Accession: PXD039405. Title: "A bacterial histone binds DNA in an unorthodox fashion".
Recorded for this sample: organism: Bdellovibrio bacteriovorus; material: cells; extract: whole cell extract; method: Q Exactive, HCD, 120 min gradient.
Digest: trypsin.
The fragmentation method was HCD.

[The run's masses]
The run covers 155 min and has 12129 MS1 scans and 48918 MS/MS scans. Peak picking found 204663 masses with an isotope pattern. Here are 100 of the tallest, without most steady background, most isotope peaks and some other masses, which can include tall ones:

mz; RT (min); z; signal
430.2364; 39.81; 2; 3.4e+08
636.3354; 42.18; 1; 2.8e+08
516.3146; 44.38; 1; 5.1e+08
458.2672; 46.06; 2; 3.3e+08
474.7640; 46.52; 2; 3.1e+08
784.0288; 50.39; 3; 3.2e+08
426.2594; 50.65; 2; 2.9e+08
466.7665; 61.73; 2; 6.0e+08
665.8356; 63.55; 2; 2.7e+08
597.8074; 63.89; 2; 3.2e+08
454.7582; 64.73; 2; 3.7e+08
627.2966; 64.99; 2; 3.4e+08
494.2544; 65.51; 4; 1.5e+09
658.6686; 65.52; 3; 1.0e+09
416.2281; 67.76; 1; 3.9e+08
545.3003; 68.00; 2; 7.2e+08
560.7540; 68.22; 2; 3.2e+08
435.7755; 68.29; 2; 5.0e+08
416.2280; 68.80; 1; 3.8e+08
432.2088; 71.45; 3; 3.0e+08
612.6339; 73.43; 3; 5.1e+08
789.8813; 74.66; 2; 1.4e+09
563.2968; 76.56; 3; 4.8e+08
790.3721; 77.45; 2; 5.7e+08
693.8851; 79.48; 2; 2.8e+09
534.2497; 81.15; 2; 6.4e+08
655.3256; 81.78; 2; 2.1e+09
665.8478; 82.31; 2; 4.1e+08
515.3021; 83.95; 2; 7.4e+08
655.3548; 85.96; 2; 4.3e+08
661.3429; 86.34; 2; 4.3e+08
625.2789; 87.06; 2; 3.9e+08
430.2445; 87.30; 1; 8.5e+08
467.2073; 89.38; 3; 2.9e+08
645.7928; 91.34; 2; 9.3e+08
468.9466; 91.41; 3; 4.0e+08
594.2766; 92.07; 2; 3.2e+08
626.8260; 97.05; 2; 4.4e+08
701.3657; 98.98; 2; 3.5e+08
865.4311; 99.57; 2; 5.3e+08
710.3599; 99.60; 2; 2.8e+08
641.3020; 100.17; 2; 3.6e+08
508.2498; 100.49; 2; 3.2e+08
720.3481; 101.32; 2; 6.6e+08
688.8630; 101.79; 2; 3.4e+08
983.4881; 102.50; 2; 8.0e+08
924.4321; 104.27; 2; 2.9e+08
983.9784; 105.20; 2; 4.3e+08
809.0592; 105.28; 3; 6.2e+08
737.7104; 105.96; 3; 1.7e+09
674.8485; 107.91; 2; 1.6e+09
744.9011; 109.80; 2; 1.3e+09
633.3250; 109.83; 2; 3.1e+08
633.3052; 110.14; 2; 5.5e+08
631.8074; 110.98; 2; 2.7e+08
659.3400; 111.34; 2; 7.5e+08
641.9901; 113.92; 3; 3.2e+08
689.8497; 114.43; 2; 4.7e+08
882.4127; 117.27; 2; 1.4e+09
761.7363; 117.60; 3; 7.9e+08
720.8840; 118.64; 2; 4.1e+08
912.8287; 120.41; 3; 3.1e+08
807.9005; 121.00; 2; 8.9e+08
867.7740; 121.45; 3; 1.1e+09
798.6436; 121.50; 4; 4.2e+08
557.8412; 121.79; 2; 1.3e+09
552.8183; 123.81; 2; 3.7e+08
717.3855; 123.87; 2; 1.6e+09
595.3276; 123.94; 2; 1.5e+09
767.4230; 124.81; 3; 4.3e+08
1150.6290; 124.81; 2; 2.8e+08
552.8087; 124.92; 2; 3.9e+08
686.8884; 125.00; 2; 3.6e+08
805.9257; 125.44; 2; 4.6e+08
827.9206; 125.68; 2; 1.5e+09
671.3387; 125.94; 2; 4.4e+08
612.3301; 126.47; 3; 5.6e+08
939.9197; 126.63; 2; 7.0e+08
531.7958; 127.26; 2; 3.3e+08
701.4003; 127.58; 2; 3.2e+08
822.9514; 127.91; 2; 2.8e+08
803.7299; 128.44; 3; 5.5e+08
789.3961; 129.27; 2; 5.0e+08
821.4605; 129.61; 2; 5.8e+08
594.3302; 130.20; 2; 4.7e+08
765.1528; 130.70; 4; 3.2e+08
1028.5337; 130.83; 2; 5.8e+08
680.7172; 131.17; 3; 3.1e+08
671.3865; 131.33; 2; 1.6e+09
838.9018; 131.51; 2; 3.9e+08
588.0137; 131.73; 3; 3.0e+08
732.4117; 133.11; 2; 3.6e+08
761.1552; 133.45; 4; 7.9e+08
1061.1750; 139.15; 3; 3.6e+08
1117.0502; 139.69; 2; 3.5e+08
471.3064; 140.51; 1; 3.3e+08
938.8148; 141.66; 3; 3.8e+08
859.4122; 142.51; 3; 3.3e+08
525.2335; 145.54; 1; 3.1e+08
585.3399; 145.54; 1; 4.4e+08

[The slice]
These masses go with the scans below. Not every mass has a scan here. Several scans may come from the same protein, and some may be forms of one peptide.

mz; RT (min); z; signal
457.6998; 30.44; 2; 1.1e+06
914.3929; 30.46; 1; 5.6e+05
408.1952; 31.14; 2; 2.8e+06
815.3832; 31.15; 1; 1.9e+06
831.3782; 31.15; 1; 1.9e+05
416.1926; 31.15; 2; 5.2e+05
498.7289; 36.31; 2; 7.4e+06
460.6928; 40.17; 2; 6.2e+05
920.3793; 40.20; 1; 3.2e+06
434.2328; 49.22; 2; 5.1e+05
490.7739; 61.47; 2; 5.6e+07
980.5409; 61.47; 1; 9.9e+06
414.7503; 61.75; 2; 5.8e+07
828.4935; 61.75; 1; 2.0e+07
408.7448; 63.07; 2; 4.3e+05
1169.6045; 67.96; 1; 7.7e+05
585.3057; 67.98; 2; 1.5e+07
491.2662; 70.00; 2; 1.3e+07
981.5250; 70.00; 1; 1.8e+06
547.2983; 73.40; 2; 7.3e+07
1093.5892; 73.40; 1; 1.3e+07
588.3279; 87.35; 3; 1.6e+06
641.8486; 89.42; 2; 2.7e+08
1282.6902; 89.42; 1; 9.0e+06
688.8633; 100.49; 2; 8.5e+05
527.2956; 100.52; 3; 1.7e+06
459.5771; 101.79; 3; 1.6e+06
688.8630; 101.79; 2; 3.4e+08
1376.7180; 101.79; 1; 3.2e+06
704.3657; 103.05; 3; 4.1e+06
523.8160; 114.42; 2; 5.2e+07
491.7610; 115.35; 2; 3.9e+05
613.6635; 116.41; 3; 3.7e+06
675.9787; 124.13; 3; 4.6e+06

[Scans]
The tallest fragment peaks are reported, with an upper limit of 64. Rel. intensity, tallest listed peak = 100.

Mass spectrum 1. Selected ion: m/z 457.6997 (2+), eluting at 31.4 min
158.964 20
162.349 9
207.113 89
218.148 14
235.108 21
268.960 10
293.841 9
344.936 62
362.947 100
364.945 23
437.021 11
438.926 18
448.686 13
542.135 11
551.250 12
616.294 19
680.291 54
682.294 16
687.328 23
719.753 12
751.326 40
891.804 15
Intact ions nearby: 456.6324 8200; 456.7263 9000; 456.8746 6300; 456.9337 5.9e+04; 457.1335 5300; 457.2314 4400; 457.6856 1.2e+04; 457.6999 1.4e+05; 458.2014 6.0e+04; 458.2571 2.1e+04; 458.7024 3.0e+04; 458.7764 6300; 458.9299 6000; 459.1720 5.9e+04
Proposed peptides:
  YAEGM(ox)EAK [0.99]
Peaks accounted for:
- 207.11: a2
- 680.29: y6
- 751.33: y7
- 687.33: y7-CH4SO
- 235.11: b2
- 616.29: y6-CH4SO
- 218.15: y2
- 551.25: y5

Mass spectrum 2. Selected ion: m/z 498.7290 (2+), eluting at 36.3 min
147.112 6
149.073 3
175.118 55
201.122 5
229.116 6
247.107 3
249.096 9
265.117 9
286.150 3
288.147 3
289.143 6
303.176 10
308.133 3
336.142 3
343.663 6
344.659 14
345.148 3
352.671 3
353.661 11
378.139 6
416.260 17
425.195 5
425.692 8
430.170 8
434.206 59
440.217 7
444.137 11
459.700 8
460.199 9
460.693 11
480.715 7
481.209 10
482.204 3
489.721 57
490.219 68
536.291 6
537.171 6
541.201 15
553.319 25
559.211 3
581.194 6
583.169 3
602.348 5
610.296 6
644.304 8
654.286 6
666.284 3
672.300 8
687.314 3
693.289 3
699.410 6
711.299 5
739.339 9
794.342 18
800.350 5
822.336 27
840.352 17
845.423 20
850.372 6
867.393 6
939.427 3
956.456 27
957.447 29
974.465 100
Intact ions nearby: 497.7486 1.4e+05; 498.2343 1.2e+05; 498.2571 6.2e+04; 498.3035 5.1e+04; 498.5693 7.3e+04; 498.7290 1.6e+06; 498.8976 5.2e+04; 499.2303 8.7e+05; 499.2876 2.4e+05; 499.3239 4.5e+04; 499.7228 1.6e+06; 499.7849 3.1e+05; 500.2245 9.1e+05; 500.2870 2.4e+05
Proposed peptides: unassigned

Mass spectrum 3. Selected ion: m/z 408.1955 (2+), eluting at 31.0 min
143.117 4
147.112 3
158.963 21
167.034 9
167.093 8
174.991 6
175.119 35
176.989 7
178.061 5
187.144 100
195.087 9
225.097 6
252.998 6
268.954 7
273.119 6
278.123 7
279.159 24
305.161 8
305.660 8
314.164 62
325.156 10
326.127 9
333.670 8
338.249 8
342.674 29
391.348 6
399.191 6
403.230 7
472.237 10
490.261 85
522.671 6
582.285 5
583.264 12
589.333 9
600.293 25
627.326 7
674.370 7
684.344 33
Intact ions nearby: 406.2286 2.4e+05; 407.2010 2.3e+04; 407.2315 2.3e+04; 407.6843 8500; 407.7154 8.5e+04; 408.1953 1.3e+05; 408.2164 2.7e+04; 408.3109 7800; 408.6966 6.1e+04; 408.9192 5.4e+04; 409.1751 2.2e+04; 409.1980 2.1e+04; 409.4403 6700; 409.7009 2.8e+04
Proposed peptides:
  MGHSIDR [0.99]
Peaks accounted for:
- 490.26: y4
- 314.16: y5 2+
- 175.12: y1
- 684.34: y6
- 342.67: y6 2+
- 195.09: int. GH
- 326.13: b3
- 305.16: y5-H2O 2+
- 333.67: y6-H2O 2+
- 167.09: int. GH-CO
- 627.33: y5
- 403.23: y3
- 225.10: int. HS
- 399.19: prec-H2O 2+
- 273.12: y2-NH3

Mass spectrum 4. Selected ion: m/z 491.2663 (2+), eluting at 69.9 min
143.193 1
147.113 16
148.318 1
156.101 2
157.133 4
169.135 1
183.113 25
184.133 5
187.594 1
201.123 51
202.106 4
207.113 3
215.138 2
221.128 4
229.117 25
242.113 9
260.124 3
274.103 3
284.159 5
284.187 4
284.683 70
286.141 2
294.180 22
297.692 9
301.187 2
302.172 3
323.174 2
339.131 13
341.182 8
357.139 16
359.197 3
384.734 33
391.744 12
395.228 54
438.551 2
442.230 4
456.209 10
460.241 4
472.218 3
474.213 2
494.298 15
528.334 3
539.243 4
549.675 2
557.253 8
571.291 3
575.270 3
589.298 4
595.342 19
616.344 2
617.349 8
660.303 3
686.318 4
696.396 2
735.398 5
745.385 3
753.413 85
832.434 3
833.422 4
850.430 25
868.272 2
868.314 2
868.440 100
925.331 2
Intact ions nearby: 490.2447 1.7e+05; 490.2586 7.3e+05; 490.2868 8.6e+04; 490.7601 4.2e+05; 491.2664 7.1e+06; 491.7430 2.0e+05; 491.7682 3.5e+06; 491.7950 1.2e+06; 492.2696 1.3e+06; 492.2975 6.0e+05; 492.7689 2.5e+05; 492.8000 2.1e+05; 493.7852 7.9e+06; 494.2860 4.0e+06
Proposed peptides:
  IN(deam)GTTVTFK [0.99]
Peaks accounted for:
- 868.44: y8
- 753.41: y7
- 395.23: y3
- 201.12: a2
- 850.43: y8-H2O
- 229.12: b2
- 294.18: y2
- 595.34: y5
- 147.11: y1
- 494.30: y4
- 242.11: int. GTT-H2O
- 284.16: int. TTV-H2O
- 735.40: y7-H2O
- 274.10: int. N(deam)GT
- 260.12: int. GTT
- 302.17: int. TTV
- 286.14: b3
- 696.40: y6

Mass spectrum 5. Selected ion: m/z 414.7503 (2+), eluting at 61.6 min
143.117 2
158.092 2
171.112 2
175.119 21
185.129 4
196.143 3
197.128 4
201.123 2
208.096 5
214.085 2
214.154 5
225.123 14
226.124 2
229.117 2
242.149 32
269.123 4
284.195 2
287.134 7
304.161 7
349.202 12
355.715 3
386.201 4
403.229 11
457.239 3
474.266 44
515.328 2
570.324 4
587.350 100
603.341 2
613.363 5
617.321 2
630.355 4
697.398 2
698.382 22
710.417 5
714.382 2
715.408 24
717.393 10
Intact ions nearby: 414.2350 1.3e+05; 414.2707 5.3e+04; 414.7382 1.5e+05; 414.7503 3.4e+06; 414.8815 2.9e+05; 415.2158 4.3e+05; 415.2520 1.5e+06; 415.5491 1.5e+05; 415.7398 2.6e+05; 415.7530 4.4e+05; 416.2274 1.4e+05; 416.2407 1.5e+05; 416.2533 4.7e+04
Proposed peptides:
  IQIAVER [0.99]
Peaks accounted for:
- 587.35: y5
- 474.27: y4
- 242.15: b2
- 715.41: y6
- 698.38: y6-NH3
- 175.12: y1
- 225.12: b2-NH3
- 349.20: y6-H2O 2+
- 403.23: y3
- 304.16: y2
- 287.13: y2-NH3
- 214.15: a2
- 185.13: int. IA
- 570.32: y5-NH3
- 386.20: y3-NH3
- 457.24: y4-NH3
- 697.40: y6-H2O
- 158.09: y1-NH3
- 229.12: int. VE
- 143.12: int. AV-CO
- 171.11: int. AV
- 226.12: b2-NH3 M+1
- 201.12: int. VE-CO
- 284.20: int. IAV

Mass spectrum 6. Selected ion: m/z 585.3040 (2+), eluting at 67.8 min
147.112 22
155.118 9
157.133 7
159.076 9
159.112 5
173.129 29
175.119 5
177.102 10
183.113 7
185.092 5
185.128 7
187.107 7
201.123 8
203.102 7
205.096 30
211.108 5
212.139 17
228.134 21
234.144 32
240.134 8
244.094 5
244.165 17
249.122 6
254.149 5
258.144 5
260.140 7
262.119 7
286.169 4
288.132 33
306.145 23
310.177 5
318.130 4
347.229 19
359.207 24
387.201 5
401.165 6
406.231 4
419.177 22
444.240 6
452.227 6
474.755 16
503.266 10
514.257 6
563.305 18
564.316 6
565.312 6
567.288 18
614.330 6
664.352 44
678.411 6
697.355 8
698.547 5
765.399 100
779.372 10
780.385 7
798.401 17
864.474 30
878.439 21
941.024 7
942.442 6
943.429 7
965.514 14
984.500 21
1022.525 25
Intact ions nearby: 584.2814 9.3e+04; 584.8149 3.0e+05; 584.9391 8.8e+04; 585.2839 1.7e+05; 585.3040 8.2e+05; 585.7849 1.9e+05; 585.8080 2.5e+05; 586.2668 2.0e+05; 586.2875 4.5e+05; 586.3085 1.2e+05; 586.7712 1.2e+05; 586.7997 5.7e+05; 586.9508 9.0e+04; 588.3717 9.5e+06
Proposed peptides:
  FGTVTTTDISK [0.99]
Peaks accounted for:
- 765.40: y7
- 664.35: y6
- 288.13: b3-H2O
- 234.14: y2
- 864.47: y8
- 205.10: b2
- 173.13: int. TV-CO
- 1022.53: y10
- 306.15: b3
- 419.18: int. TTTD
- 147.11: y1
- 347.23: y3
- 563.31: y5
- 965.51: y9
- 503.27: y10-NH3 2+
- 177.10: a2
- 159.08: int. GT
- 201.12: int. TV
- 240.13: int. GTV-H2O
- 183.11: int. TV-H2O
- 203.10: int. TT
- 444.24: y4-H2O
- 387.20: b4-H2O
- 258.14: int. GTV
- 185.09: int. TT-H2O
- 318.13: int. TTD

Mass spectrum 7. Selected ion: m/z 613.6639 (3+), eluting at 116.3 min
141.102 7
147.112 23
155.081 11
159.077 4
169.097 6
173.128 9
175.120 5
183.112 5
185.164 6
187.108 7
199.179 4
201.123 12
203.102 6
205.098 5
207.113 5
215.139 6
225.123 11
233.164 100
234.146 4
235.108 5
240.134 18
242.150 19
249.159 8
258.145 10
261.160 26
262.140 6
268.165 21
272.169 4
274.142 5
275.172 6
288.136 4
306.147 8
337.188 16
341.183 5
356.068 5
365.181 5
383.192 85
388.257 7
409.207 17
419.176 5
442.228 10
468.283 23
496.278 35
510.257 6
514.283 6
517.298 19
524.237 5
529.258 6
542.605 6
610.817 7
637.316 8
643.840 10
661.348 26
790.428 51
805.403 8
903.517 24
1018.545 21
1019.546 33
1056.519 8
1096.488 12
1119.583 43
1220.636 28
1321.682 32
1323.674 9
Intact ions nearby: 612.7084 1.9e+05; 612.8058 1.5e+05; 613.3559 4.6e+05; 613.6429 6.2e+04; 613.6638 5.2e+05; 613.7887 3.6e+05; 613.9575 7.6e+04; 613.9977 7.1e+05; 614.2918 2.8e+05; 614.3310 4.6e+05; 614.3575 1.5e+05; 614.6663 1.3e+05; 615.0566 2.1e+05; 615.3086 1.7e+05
Proposed peptides:
  LFGTVTTTDISK(cm)ELQK [0.75]
Peaks accounted for:
- 233.16: a2
- 790.43: y6
- 1119.58: y9
- 1321.68: y11
- 1220.64: y10
- 661.35: y11 2+
- 261.16: b2
- 903.52: y7
- 147.11: y1
- 1018.55: y8
- 242.15: int. LQ
- 517.30: y4
- 201.12: int. TV
- 258.15: y2-NH3
- 173.13: int. TV-CO
- 306.15: int. FGT
- 388.26: y3
- 610.82: y10 2+
- 275.17: y2
- 203.10: int. TT
- 183.11: int. TV-H2O
- 274.14: int. SK(cm)
- 205.10: int. FG
- 419.18: int. TTTD
- 159.08: int. GT
- 288.14: int. FGT-H2O

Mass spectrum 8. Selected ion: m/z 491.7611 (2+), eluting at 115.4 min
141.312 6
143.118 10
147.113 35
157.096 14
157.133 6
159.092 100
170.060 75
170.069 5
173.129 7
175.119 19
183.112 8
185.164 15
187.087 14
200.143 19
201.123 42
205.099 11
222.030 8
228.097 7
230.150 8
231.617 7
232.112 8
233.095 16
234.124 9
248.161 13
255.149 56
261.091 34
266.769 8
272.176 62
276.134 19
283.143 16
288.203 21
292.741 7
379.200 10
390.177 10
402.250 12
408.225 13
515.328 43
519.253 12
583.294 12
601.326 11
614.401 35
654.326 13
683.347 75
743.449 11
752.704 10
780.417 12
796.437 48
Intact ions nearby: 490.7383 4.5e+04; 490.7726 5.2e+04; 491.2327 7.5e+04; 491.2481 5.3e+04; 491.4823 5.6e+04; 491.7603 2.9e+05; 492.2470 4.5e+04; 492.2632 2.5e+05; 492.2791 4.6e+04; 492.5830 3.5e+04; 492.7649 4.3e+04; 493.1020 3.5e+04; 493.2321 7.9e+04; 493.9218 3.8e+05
Proposed peptides:
  WLFQNFK [0.90]
Peaks accounted for:
- 159.09: imm. W
- 683.35: y5
- 272.18: a2
- 796.44: y6
- 147.11: y1
- 408.23: y3
- 519.25: y4-NH3
- 390.18: int. FQN

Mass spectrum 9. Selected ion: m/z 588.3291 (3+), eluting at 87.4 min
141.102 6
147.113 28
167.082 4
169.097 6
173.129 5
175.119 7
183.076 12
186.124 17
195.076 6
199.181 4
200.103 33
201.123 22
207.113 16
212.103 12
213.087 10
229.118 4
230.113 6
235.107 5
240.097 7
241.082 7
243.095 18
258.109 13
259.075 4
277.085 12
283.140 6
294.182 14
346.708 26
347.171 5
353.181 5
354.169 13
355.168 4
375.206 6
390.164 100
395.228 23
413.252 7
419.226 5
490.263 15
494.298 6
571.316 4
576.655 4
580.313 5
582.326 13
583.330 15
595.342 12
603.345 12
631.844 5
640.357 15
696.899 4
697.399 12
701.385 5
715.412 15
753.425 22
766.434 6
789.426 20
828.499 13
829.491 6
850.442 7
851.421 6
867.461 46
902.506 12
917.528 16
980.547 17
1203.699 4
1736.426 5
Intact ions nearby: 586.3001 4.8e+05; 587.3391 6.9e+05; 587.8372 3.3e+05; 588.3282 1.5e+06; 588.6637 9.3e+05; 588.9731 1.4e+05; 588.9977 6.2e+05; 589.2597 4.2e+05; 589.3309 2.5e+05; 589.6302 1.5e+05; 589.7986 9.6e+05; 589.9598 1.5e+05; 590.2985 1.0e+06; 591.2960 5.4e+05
Relative to scan 4, the neutral mass is about 781.45 Da heavier. Recurring here: scan 4's y1, y2, y3, y4, y5 and y7.
Proposed peptides:
  QELLNK(cam)INGTTVTFK [0.90]
Peaks accounted for:
- 867.46: y8
- 147.11: y1
- 395.23: y3
- 753.43: y7
- 980.55: y9
- 583.33: y10 2+
- 640.36: y11 2+
- 294.18: y2
- 258.11: b2
- 354.17: b3-NH3
- 582.33: prec-H2O 3+
- 595.34: y5
- 240.10: b2-H2O
- 241.08: b2-NH3
- 850.44: y8-NH3
- 413.25: int. LNK(cam)
- 230.11: a2
- 494.30: y4
- 631.84: y11-NH3 2+
- 580.31: b5-H2O
- 353.18: b3-H2O
- 696.90: y12 2+

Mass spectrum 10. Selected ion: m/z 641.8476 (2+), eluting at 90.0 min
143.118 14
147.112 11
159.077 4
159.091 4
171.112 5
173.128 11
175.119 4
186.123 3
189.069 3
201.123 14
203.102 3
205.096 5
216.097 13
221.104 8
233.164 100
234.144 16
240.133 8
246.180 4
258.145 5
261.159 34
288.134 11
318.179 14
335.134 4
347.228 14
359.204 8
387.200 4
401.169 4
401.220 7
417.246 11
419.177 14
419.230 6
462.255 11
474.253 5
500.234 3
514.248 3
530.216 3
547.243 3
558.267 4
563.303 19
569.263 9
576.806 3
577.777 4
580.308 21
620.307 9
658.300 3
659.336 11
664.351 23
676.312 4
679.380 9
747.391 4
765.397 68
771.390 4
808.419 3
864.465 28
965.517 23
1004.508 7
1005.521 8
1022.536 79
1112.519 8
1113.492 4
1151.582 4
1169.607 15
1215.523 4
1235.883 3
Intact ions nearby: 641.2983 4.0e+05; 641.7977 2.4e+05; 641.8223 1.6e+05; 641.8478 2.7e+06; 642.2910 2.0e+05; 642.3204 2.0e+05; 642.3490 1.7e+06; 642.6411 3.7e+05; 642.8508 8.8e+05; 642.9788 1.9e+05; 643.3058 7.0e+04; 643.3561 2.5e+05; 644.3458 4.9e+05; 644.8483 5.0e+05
Compared with scan 6, this peptide measures about 113.09 Da heavier. The peaks in common include scan 6's y2, y3, y5, y6, y7, y8, y9 and y10. Shifted by that mass: that scan's b2 to 318.18 (b3 here), b3 to 419.23 (b4 here).
Proposed peptides:
  LFGTVTTTDISK [0.99]
Peaks accounted for:
- 233.16: a2
- 1022.54: y10
- 765.40: y7
- 261.16: b2
- 864.47: y8
- 664.35: y6
- 965.52: y9
- 563.30: y5
- 234.14: y2
- 1169.61: y11
- 201.12: int. TV
- 419.18: int. TTTD
- 347.23: y3
- 318.18: b3
- 462.26: y4
- 147.11: y1
- 173.13: int. TV-CO
- 240.13: int. GTV-H2O
- 401.22: b4-H2O
- 419.23: b4
- 474.25: y9-H2O 2+
- 258.15: int. GTV
- 205.10: int. FG
- 159.08: int. GT
- 747.39: y7-H2O
- 1151.58: y11-H2O
- 203.10: int. TT

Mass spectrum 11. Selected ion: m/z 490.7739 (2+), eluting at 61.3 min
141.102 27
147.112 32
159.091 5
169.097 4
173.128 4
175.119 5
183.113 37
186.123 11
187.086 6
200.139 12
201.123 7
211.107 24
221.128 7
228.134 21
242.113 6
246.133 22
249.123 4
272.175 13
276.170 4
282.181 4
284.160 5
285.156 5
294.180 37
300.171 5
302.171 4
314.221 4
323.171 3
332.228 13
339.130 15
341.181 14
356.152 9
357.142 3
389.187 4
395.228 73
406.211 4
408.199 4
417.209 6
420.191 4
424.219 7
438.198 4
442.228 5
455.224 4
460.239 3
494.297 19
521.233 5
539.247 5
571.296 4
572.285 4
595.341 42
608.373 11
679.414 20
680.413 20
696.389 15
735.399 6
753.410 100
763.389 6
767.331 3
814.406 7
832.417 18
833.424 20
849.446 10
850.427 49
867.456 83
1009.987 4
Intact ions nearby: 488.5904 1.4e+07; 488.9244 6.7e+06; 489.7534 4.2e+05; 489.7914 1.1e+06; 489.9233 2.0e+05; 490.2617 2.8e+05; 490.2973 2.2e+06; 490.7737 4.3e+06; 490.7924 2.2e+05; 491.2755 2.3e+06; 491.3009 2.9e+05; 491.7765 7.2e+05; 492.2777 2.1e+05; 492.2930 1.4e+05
Compared with scan 4, the neutral mass is about 0.98 Da lighter. The peaks in common include scan 4's y1, y2, y3, y4, y5, y6 and y7. Moved by the same mass: scan 4's b2 to 228.13, b3 to 285.16, y8 to 867.46.
Proposed peptides:
  INGTTVTFK [0.99]
Peaks accounted for:
- 753.41: y7
- 867.46: y8
- 395.23: y3
- 850.43: y8-NH3
- 595.34: y5
- 294.18: y2
- 183.11: int. TV-H2O
- 147.11: y1
- 211.11: b2-NH3
- 228.13: b2
- 494.30: y4
- 696.39: y6
- 200.14: a2
- 849.45: y8-H2O
- 221.13: int. TF-CO
- 201.12: int. TV
- 735.40: y7-H2O
- 284.16: int. TTV-H2O
- 285.16: b3
- 302.17: int. TTV
- 173.13: int. TV-CO
- 276.17: y2-H2O
- 249.12: int. TF

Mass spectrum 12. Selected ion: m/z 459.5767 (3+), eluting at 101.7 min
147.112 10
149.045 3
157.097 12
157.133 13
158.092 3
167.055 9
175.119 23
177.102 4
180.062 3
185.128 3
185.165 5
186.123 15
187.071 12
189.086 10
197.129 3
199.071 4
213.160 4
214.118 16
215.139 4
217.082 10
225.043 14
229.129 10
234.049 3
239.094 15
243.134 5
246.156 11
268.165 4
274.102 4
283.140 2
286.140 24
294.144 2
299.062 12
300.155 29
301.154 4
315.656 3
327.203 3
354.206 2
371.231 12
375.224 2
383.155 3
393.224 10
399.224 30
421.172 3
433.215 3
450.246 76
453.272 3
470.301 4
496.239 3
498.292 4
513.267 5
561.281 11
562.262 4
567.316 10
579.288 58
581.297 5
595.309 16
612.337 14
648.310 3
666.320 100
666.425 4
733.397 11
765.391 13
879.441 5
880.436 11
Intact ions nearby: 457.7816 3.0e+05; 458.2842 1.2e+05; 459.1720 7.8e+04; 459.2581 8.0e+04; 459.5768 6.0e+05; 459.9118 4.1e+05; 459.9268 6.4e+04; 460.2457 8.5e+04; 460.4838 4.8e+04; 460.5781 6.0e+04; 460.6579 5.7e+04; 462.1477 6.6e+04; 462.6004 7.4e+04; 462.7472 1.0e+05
Proposed peptides:
  VGELVNVSEGFAR [0.99]
Peaks accounted for:
- 666.32: y6
- 450.25: y4
- 579.29: y5
- 399.22: b4
- 300.16: int. GEL
- 286.14: b3
- 175.12: y1
- 595.31: b6-NH3
- 214.12: int. VN
- 186.12: int. VN-CO
- 612.34: b6
- 765.39: y7
- 187.07: int. GE
- 157.10: b2
- 371.23: a4
- 246.16: y2
- 561.28: y5-H2O
- 217.08: int. SE
- 229.13: y2-NH3
- 393.22: y3
- 189.09: int. SE-CO
- 243.13: int. EL
- 185.17: int. LV-CO
- 274.10: int. SEG
- 498.29: b5
- 199.07: int. SE-H2O
- 562.26: y5-NH3
- 213.16: int. LV
- 215.14: int. EL-CO
- 158.09: y1-NH3
- 433.22: y4-NH3
- 327.20: int. LVN
- 648.31: y6-H2O
- 421.17: int. SEGF

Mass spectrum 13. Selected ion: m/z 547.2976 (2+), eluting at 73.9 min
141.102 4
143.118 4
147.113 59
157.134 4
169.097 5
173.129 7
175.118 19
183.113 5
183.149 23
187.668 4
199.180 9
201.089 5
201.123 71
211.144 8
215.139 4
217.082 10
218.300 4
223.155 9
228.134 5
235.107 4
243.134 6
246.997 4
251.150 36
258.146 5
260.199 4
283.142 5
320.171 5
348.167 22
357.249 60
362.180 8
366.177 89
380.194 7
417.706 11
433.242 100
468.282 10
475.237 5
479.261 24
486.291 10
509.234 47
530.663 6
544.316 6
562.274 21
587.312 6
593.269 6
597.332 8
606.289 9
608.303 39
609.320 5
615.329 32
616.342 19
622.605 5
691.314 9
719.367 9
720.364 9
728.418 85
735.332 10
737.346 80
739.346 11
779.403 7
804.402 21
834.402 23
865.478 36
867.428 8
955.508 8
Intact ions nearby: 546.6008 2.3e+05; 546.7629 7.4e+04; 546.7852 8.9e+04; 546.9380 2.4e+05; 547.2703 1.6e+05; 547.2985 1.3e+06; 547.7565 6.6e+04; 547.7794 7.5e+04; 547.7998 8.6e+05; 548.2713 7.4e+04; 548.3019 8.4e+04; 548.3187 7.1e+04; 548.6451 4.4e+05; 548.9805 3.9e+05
Proposed peptides:
  DIHLEEPIK [0.99]
Peaks accounted for:
- 433.24: y7 2+
- 366.18: b3
- 728.42: y6
- 737.35: b6
- 201.12: a2
- 357.25: y3
- 147.11: y1
- 509.23: int. HLEE
- 608.30: b5
- 251.15: int. IH
- 865.48: y7
- 615.33: y5
- 479.26: b4
- 834.40: b7
- 183.15: int. PI-CO
- 348.17: b3-H2O
- 417.71: b7 2+
- 468.28: y4-H2O
- 486.29: y4
- 223.16: int. IH-CO
- 362.18: int. HLE-H2O
- 211.14: int. PI
- 380.19: int. HLE
- 243.13: int. LE
- 215.14: int. LE-CO
- 260.20: y2

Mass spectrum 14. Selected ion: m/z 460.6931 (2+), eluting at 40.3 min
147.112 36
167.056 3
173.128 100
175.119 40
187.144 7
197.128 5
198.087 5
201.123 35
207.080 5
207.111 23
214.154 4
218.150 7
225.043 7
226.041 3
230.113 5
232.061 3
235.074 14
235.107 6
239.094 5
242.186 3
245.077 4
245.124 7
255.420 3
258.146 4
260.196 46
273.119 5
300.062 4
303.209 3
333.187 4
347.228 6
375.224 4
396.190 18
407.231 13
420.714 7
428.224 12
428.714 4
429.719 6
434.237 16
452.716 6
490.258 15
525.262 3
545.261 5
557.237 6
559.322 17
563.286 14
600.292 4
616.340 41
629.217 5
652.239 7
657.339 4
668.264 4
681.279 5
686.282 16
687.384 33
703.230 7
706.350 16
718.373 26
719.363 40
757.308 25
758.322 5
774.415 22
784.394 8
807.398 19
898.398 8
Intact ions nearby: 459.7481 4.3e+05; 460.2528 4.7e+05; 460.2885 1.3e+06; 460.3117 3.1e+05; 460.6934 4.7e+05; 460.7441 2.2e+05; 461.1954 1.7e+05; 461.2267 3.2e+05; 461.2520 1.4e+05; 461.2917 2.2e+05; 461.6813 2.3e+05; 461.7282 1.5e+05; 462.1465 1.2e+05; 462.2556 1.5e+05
Compared with scan 1, this peptide measures about 5.99 Da heavier. Recurring here: that scan's b2 and y2. Moved by the same mass: that scan's y5 to 557.24, y6 to 686.28, y7 to 757.31.
Proposed peptides:
  YAEGMEAK + a sodium ion in place of a proton (+21.982 Da) (site open) [0.90]
Peaks accounted for:
- 147.11: y1
- 201.12: y2-NH3
- 757.31: y7
- 207.11: a2
- 686.28: y6
- 703.23: b6
- 218.15: y2
- 557.24: y5
- 235.11: b2
- 668.26: y6-H2O

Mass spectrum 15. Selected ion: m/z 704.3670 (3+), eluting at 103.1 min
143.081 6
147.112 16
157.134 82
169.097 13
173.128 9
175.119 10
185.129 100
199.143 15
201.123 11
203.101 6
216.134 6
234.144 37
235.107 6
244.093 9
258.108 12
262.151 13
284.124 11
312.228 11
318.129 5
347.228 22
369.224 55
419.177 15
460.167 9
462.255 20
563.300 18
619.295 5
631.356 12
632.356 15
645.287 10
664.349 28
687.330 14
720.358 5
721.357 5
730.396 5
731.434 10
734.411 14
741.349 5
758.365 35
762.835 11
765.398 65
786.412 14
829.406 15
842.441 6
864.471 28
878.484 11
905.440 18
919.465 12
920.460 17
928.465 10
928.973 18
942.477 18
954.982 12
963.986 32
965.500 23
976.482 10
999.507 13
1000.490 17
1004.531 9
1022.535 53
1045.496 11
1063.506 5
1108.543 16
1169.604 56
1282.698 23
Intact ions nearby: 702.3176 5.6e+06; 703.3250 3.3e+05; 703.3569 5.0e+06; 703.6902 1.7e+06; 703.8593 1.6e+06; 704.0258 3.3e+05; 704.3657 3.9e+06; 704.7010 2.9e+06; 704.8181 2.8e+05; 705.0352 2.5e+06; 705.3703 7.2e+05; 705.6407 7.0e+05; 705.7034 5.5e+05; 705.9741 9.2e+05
Relative to scan 10, the neutral mass is about 828.40 Da heavier. The peaks in common include that scan's y3, y4, y5, y6, y7, y8, y10 and y11.
Proposed peptides:
  LAAGDTDK(cam)LFGTVTTTDISK [0.90]
Peaks accounted for:
- 185.13: b2
- 157.13: a2
- 765.40: y7
- 1169.60: y11
- 1022.54: y10
- 234.14: y2
- 963.99: y18 2+
- 664.35: y6
- 864.47: y8
- 1282.70: y12
- 347.23: y3
- 462.26: y4
- 563.30: y5
- 942.48: b9
- 928.97: y17 2+ M+1
- 147.11: y1
- 829.41: b8
- 419.18: int. TTTD
- 734.41: y13 2+
- 999.51: y19 2+
- 919.47: y17-H2O 2+
- 954.98: y18-H2O 2+
- 201.12: int. TV
- 928.47: y17 2+
- 173.13: int. TV-CO
- 244.09: int. AGD
- 1004.53: y10-H2O
- 216.13: y2-H2O
- 842.44: y15 2+
- 203.10: int. TT
- 143.08: int. AA
- 318.13: int. TTD

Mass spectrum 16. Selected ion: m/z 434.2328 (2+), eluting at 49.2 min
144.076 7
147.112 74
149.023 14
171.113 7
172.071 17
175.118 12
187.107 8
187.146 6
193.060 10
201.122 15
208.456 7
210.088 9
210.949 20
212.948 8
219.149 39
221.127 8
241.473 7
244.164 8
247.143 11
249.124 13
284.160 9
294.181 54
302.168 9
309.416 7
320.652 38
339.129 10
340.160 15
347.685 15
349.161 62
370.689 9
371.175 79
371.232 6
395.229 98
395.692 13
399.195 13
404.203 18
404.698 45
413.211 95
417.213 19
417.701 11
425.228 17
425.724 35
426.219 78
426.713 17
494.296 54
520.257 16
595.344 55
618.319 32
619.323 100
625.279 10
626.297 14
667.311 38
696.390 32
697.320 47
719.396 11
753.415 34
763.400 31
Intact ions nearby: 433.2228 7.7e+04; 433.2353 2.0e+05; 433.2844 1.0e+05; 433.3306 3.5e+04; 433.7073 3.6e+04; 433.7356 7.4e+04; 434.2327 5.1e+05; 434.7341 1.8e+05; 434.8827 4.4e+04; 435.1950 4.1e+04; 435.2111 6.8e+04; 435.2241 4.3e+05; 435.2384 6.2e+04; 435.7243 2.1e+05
Compared with scan 11, this peptide measures about 113.08 Da lighter. The peaks in common include scan 11's y1, y2, y3, y4, y5, y6 and y7. Moved by the same mass: scan 11's b3 to 172.07 (b2 here).
Proposed peptides:
  NGTTVTFK [0.99]
Peaks accounted for:
- 395.23: y3
- 147.11: y1
- 595.34: y5
- 494.30: y4
- 294.18: y2
- 753.42: y7
- 696.39: y6
- 172.07: b2
- 425.23: prec-H2O 2+
- 144.08: a2

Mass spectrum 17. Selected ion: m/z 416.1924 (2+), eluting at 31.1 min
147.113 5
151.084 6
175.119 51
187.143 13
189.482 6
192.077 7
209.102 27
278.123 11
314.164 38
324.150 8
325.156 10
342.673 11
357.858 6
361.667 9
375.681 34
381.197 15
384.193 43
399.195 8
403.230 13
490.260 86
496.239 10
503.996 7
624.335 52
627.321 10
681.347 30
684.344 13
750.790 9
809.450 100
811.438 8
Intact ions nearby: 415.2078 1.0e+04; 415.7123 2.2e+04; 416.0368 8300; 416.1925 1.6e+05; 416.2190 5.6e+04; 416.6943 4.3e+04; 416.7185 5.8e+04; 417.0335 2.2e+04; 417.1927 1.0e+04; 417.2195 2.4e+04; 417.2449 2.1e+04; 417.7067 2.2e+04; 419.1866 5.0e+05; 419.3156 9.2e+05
Against scan 3, this peptide measures about 15.99 Da heavier. Recurring here: scan 3's y1, y3, y4, y5, y5 2+, y6 and y6 2+.
Proposed peptides:
  M(ox)GHSIDR [0.99]
Peaks accounted for:
- 490.26: y4
- 175.12: y1
- 384.19: prec-CH4SO 2+
- 314.16: y5 2+
- 403.23: y3
- 684.34: y6
- 278.12: b3-CH4SO
- 342.67: y6 2+
- 627.32: y5

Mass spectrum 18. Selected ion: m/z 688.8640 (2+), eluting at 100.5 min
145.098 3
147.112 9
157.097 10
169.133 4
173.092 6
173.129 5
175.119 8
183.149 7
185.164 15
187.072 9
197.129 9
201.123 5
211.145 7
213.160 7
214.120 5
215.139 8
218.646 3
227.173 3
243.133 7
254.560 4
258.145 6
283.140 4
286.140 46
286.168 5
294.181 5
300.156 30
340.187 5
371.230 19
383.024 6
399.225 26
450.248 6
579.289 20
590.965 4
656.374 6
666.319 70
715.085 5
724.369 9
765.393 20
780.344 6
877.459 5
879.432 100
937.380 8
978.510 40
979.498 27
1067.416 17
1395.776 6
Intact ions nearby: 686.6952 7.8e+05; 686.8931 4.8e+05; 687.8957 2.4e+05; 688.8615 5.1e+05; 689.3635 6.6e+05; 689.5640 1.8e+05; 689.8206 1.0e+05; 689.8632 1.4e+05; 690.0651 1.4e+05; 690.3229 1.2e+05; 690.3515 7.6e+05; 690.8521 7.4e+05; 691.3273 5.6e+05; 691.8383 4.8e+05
Same neutral mass as scan 12, at another charge. Shared peaks include that scan's b2, b3, b4, y1, y4, y5, y6 and y7.
Proposed peptides:
  VGELVNVSEGFAR [0.99]
Peaks accounted for:
- 879.43: y8
- 666.32: y6
- 286.14: b3
- 978.51: y9
- 300.16: int. GEL
- 399.23: b4
- 579.29: y5
- 765.39: y7
- 371.23: a4
- 185.16: int. LV-CO
- 157.10: b2
- 187.07: int. GE
- 215.14: int. EL-CO
- 175.12: y1
- 213.16: int. LV
- 243.13: int. EL
- 258.15: a3
- 450.25: y4
- 214.12: int. VN

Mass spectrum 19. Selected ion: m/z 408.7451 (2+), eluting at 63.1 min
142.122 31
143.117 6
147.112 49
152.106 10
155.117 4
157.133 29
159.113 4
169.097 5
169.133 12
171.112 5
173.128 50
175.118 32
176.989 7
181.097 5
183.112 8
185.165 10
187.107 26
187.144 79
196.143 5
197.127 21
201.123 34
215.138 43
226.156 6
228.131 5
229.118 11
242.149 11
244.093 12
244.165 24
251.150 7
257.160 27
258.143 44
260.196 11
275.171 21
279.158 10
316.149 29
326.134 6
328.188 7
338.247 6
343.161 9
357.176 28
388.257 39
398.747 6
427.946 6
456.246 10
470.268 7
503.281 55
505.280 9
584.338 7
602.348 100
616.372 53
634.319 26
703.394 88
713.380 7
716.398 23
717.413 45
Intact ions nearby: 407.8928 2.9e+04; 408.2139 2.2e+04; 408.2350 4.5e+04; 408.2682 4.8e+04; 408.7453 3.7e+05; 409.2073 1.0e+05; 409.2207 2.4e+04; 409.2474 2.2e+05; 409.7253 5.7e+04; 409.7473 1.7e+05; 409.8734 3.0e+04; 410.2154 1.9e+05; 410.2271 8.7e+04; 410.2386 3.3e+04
Proposed peptides:
  LTVDLQK [0.95]
Peaks accounted for:
- 602.35: y5
- 703.39: y6
- 187.14: a2
- 503.28: y4
- 173.13: int. TV-CO
- 147.11: y1
- 258.14: y2-NH3
- 215.14: b2
- 388.26: y3
- 201.12: int. TV
- 316.15: int. TVD
- 357.18: int. DLQ
- 257.16: y2-H2O
- 275.17: y2
- 197.13: b2-H2O
- 242.15: int. LQ
- 229.12: int. DL
- 456.25: int. VDLQ
- 183.11: int. TV-H2O
- 328.19: int. VDL
- 584.34: y5-H2O

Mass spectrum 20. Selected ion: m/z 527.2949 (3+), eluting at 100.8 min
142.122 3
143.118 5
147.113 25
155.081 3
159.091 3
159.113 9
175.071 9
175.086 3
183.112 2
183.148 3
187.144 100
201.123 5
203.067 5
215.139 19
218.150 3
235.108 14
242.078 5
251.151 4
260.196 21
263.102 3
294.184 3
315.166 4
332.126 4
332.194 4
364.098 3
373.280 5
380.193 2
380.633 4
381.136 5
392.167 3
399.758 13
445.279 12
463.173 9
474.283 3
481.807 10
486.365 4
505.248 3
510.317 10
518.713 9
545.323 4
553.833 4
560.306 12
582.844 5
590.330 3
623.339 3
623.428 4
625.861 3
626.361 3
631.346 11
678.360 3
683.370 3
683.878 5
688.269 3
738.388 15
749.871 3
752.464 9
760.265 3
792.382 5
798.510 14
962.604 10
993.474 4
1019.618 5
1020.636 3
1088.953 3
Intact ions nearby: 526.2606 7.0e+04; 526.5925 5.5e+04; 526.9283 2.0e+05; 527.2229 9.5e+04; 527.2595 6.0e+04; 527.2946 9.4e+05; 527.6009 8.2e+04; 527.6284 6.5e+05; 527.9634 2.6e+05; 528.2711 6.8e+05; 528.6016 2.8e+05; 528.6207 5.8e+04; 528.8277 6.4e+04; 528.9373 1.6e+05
Proposed peptides:
  TLDSGSGPIEHLILK [0.99]
Peaks accounted for:
- 187.14: y3 2+
- 147.11: y1
- 260.20: y2
- 215.14: b2
- 481.81: y8 2+
- 510.32: y9 2+
- 962.60: y8
- 752.46: y6
- 175.07: int. DS-CO
- 373.28: y3
- 1019.62: y9
- 683.88: y13 2+ M+1
- 203.07: int. DS
- 623.43: y5
- 545.32: y10-NH3 2+
- 553.83: y10 2+
- 251.15: int. HL
- 486.37: y4
- 626.36: y12 2+ M+1
- 625.86: y12 2+
- 590.33: int. PIEHL
- 683.37: y13 2+
- 155.08: int. GP
- 380.19: int. IEH

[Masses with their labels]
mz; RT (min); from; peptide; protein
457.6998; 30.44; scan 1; YAEGM(ox)EAK; rplI
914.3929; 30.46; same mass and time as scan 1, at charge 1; YAEGM(ox)EAK; rplI
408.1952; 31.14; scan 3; MGHSIDR; rplI
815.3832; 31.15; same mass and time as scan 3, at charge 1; MGHSIDR; rplI
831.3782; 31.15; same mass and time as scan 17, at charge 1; M(ox)GHSIDR; rplI
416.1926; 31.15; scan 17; M(ox)GHSIDR; rplI
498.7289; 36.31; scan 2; unknown; -
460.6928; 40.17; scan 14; YAEGMEAK with a sodium ion in place of a proton (+21.982 Da) (unlocalised); rplI
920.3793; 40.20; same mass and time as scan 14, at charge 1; YAEGMEAK, carrying a sodium ion in place of a proton (+21.982 Da) at an undetermined site; rplI
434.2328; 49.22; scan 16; NGTTVTFK; rplI
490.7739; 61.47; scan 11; INGTTVTFK; rplI
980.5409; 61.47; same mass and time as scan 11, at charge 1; INGTTVTFK; rplI
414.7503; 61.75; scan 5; IQIAVER; rplI
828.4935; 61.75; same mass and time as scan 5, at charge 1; IQIAVER; rplI
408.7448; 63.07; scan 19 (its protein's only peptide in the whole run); LTVDLQK; Uncharacterized protein (Q6MKT1) (rests on one peptide)
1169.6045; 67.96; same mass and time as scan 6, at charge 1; FGTVTTTDISK; rplI
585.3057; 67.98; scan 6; FGTVTTTDISK; rplI
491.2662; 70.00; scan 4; IN(deam)GTTVTFK; rplI
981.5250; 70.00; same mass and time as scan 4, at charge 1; IN(deam)GTTVTFK; rplI
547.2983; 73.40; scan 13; DIHLEEPIK; rplI
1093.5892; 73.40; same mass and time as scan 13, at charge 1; DIHLEEPIK; rplI
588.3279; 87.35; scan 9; QELLNK(cam)INGTTVTFK; rplI
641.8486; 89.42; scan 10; LFGTVTTTDISK; rplI
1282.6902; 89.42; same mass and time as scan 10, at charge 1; LFGTVTTTDISK; rplI
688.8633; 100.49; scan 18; VGELVNVSEGFAR; rplI
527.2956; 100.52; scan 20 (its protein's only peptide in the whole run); TLDSGSGPIEHLILK; Uncharacterized protein (Q6MLH2) (rests on one peptide)
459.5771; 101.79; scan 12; VGELVNVSEGFAR; rplI
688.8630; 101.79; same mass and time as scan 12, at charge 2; VGELVNVSEGFAR; rplI
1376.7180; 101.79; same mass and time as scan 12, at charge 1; VGELVNVSEGFAR; rplI
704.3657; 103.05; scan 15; LAAGDTDK(cam)LFGTVTTTDISK; rplI
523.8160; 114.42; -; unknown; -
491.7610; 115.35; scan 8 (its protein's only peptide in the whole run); WLFQNFK; Uncharacterized protein (Q6MNP4) (rests on one peptide)
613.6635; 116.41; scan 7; LFGTVTTTDISK(cm)ELQK (uncertain); rplI, if the peptide is right
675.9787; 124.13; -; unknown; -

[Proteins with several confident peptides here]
- Scans 1, 3, 4, 5, 6, 9, 10, 11, 12, 13, 14, 15, 16, 17 and 18: 11 peptides of Large ribosomal subunit protein bL9 (rplI, Q6MRP1). These scans cover residues 15-27, 66-100, 105-111, 113-121 and 132-146 of its 147 residues. Scan 7 may belong here too.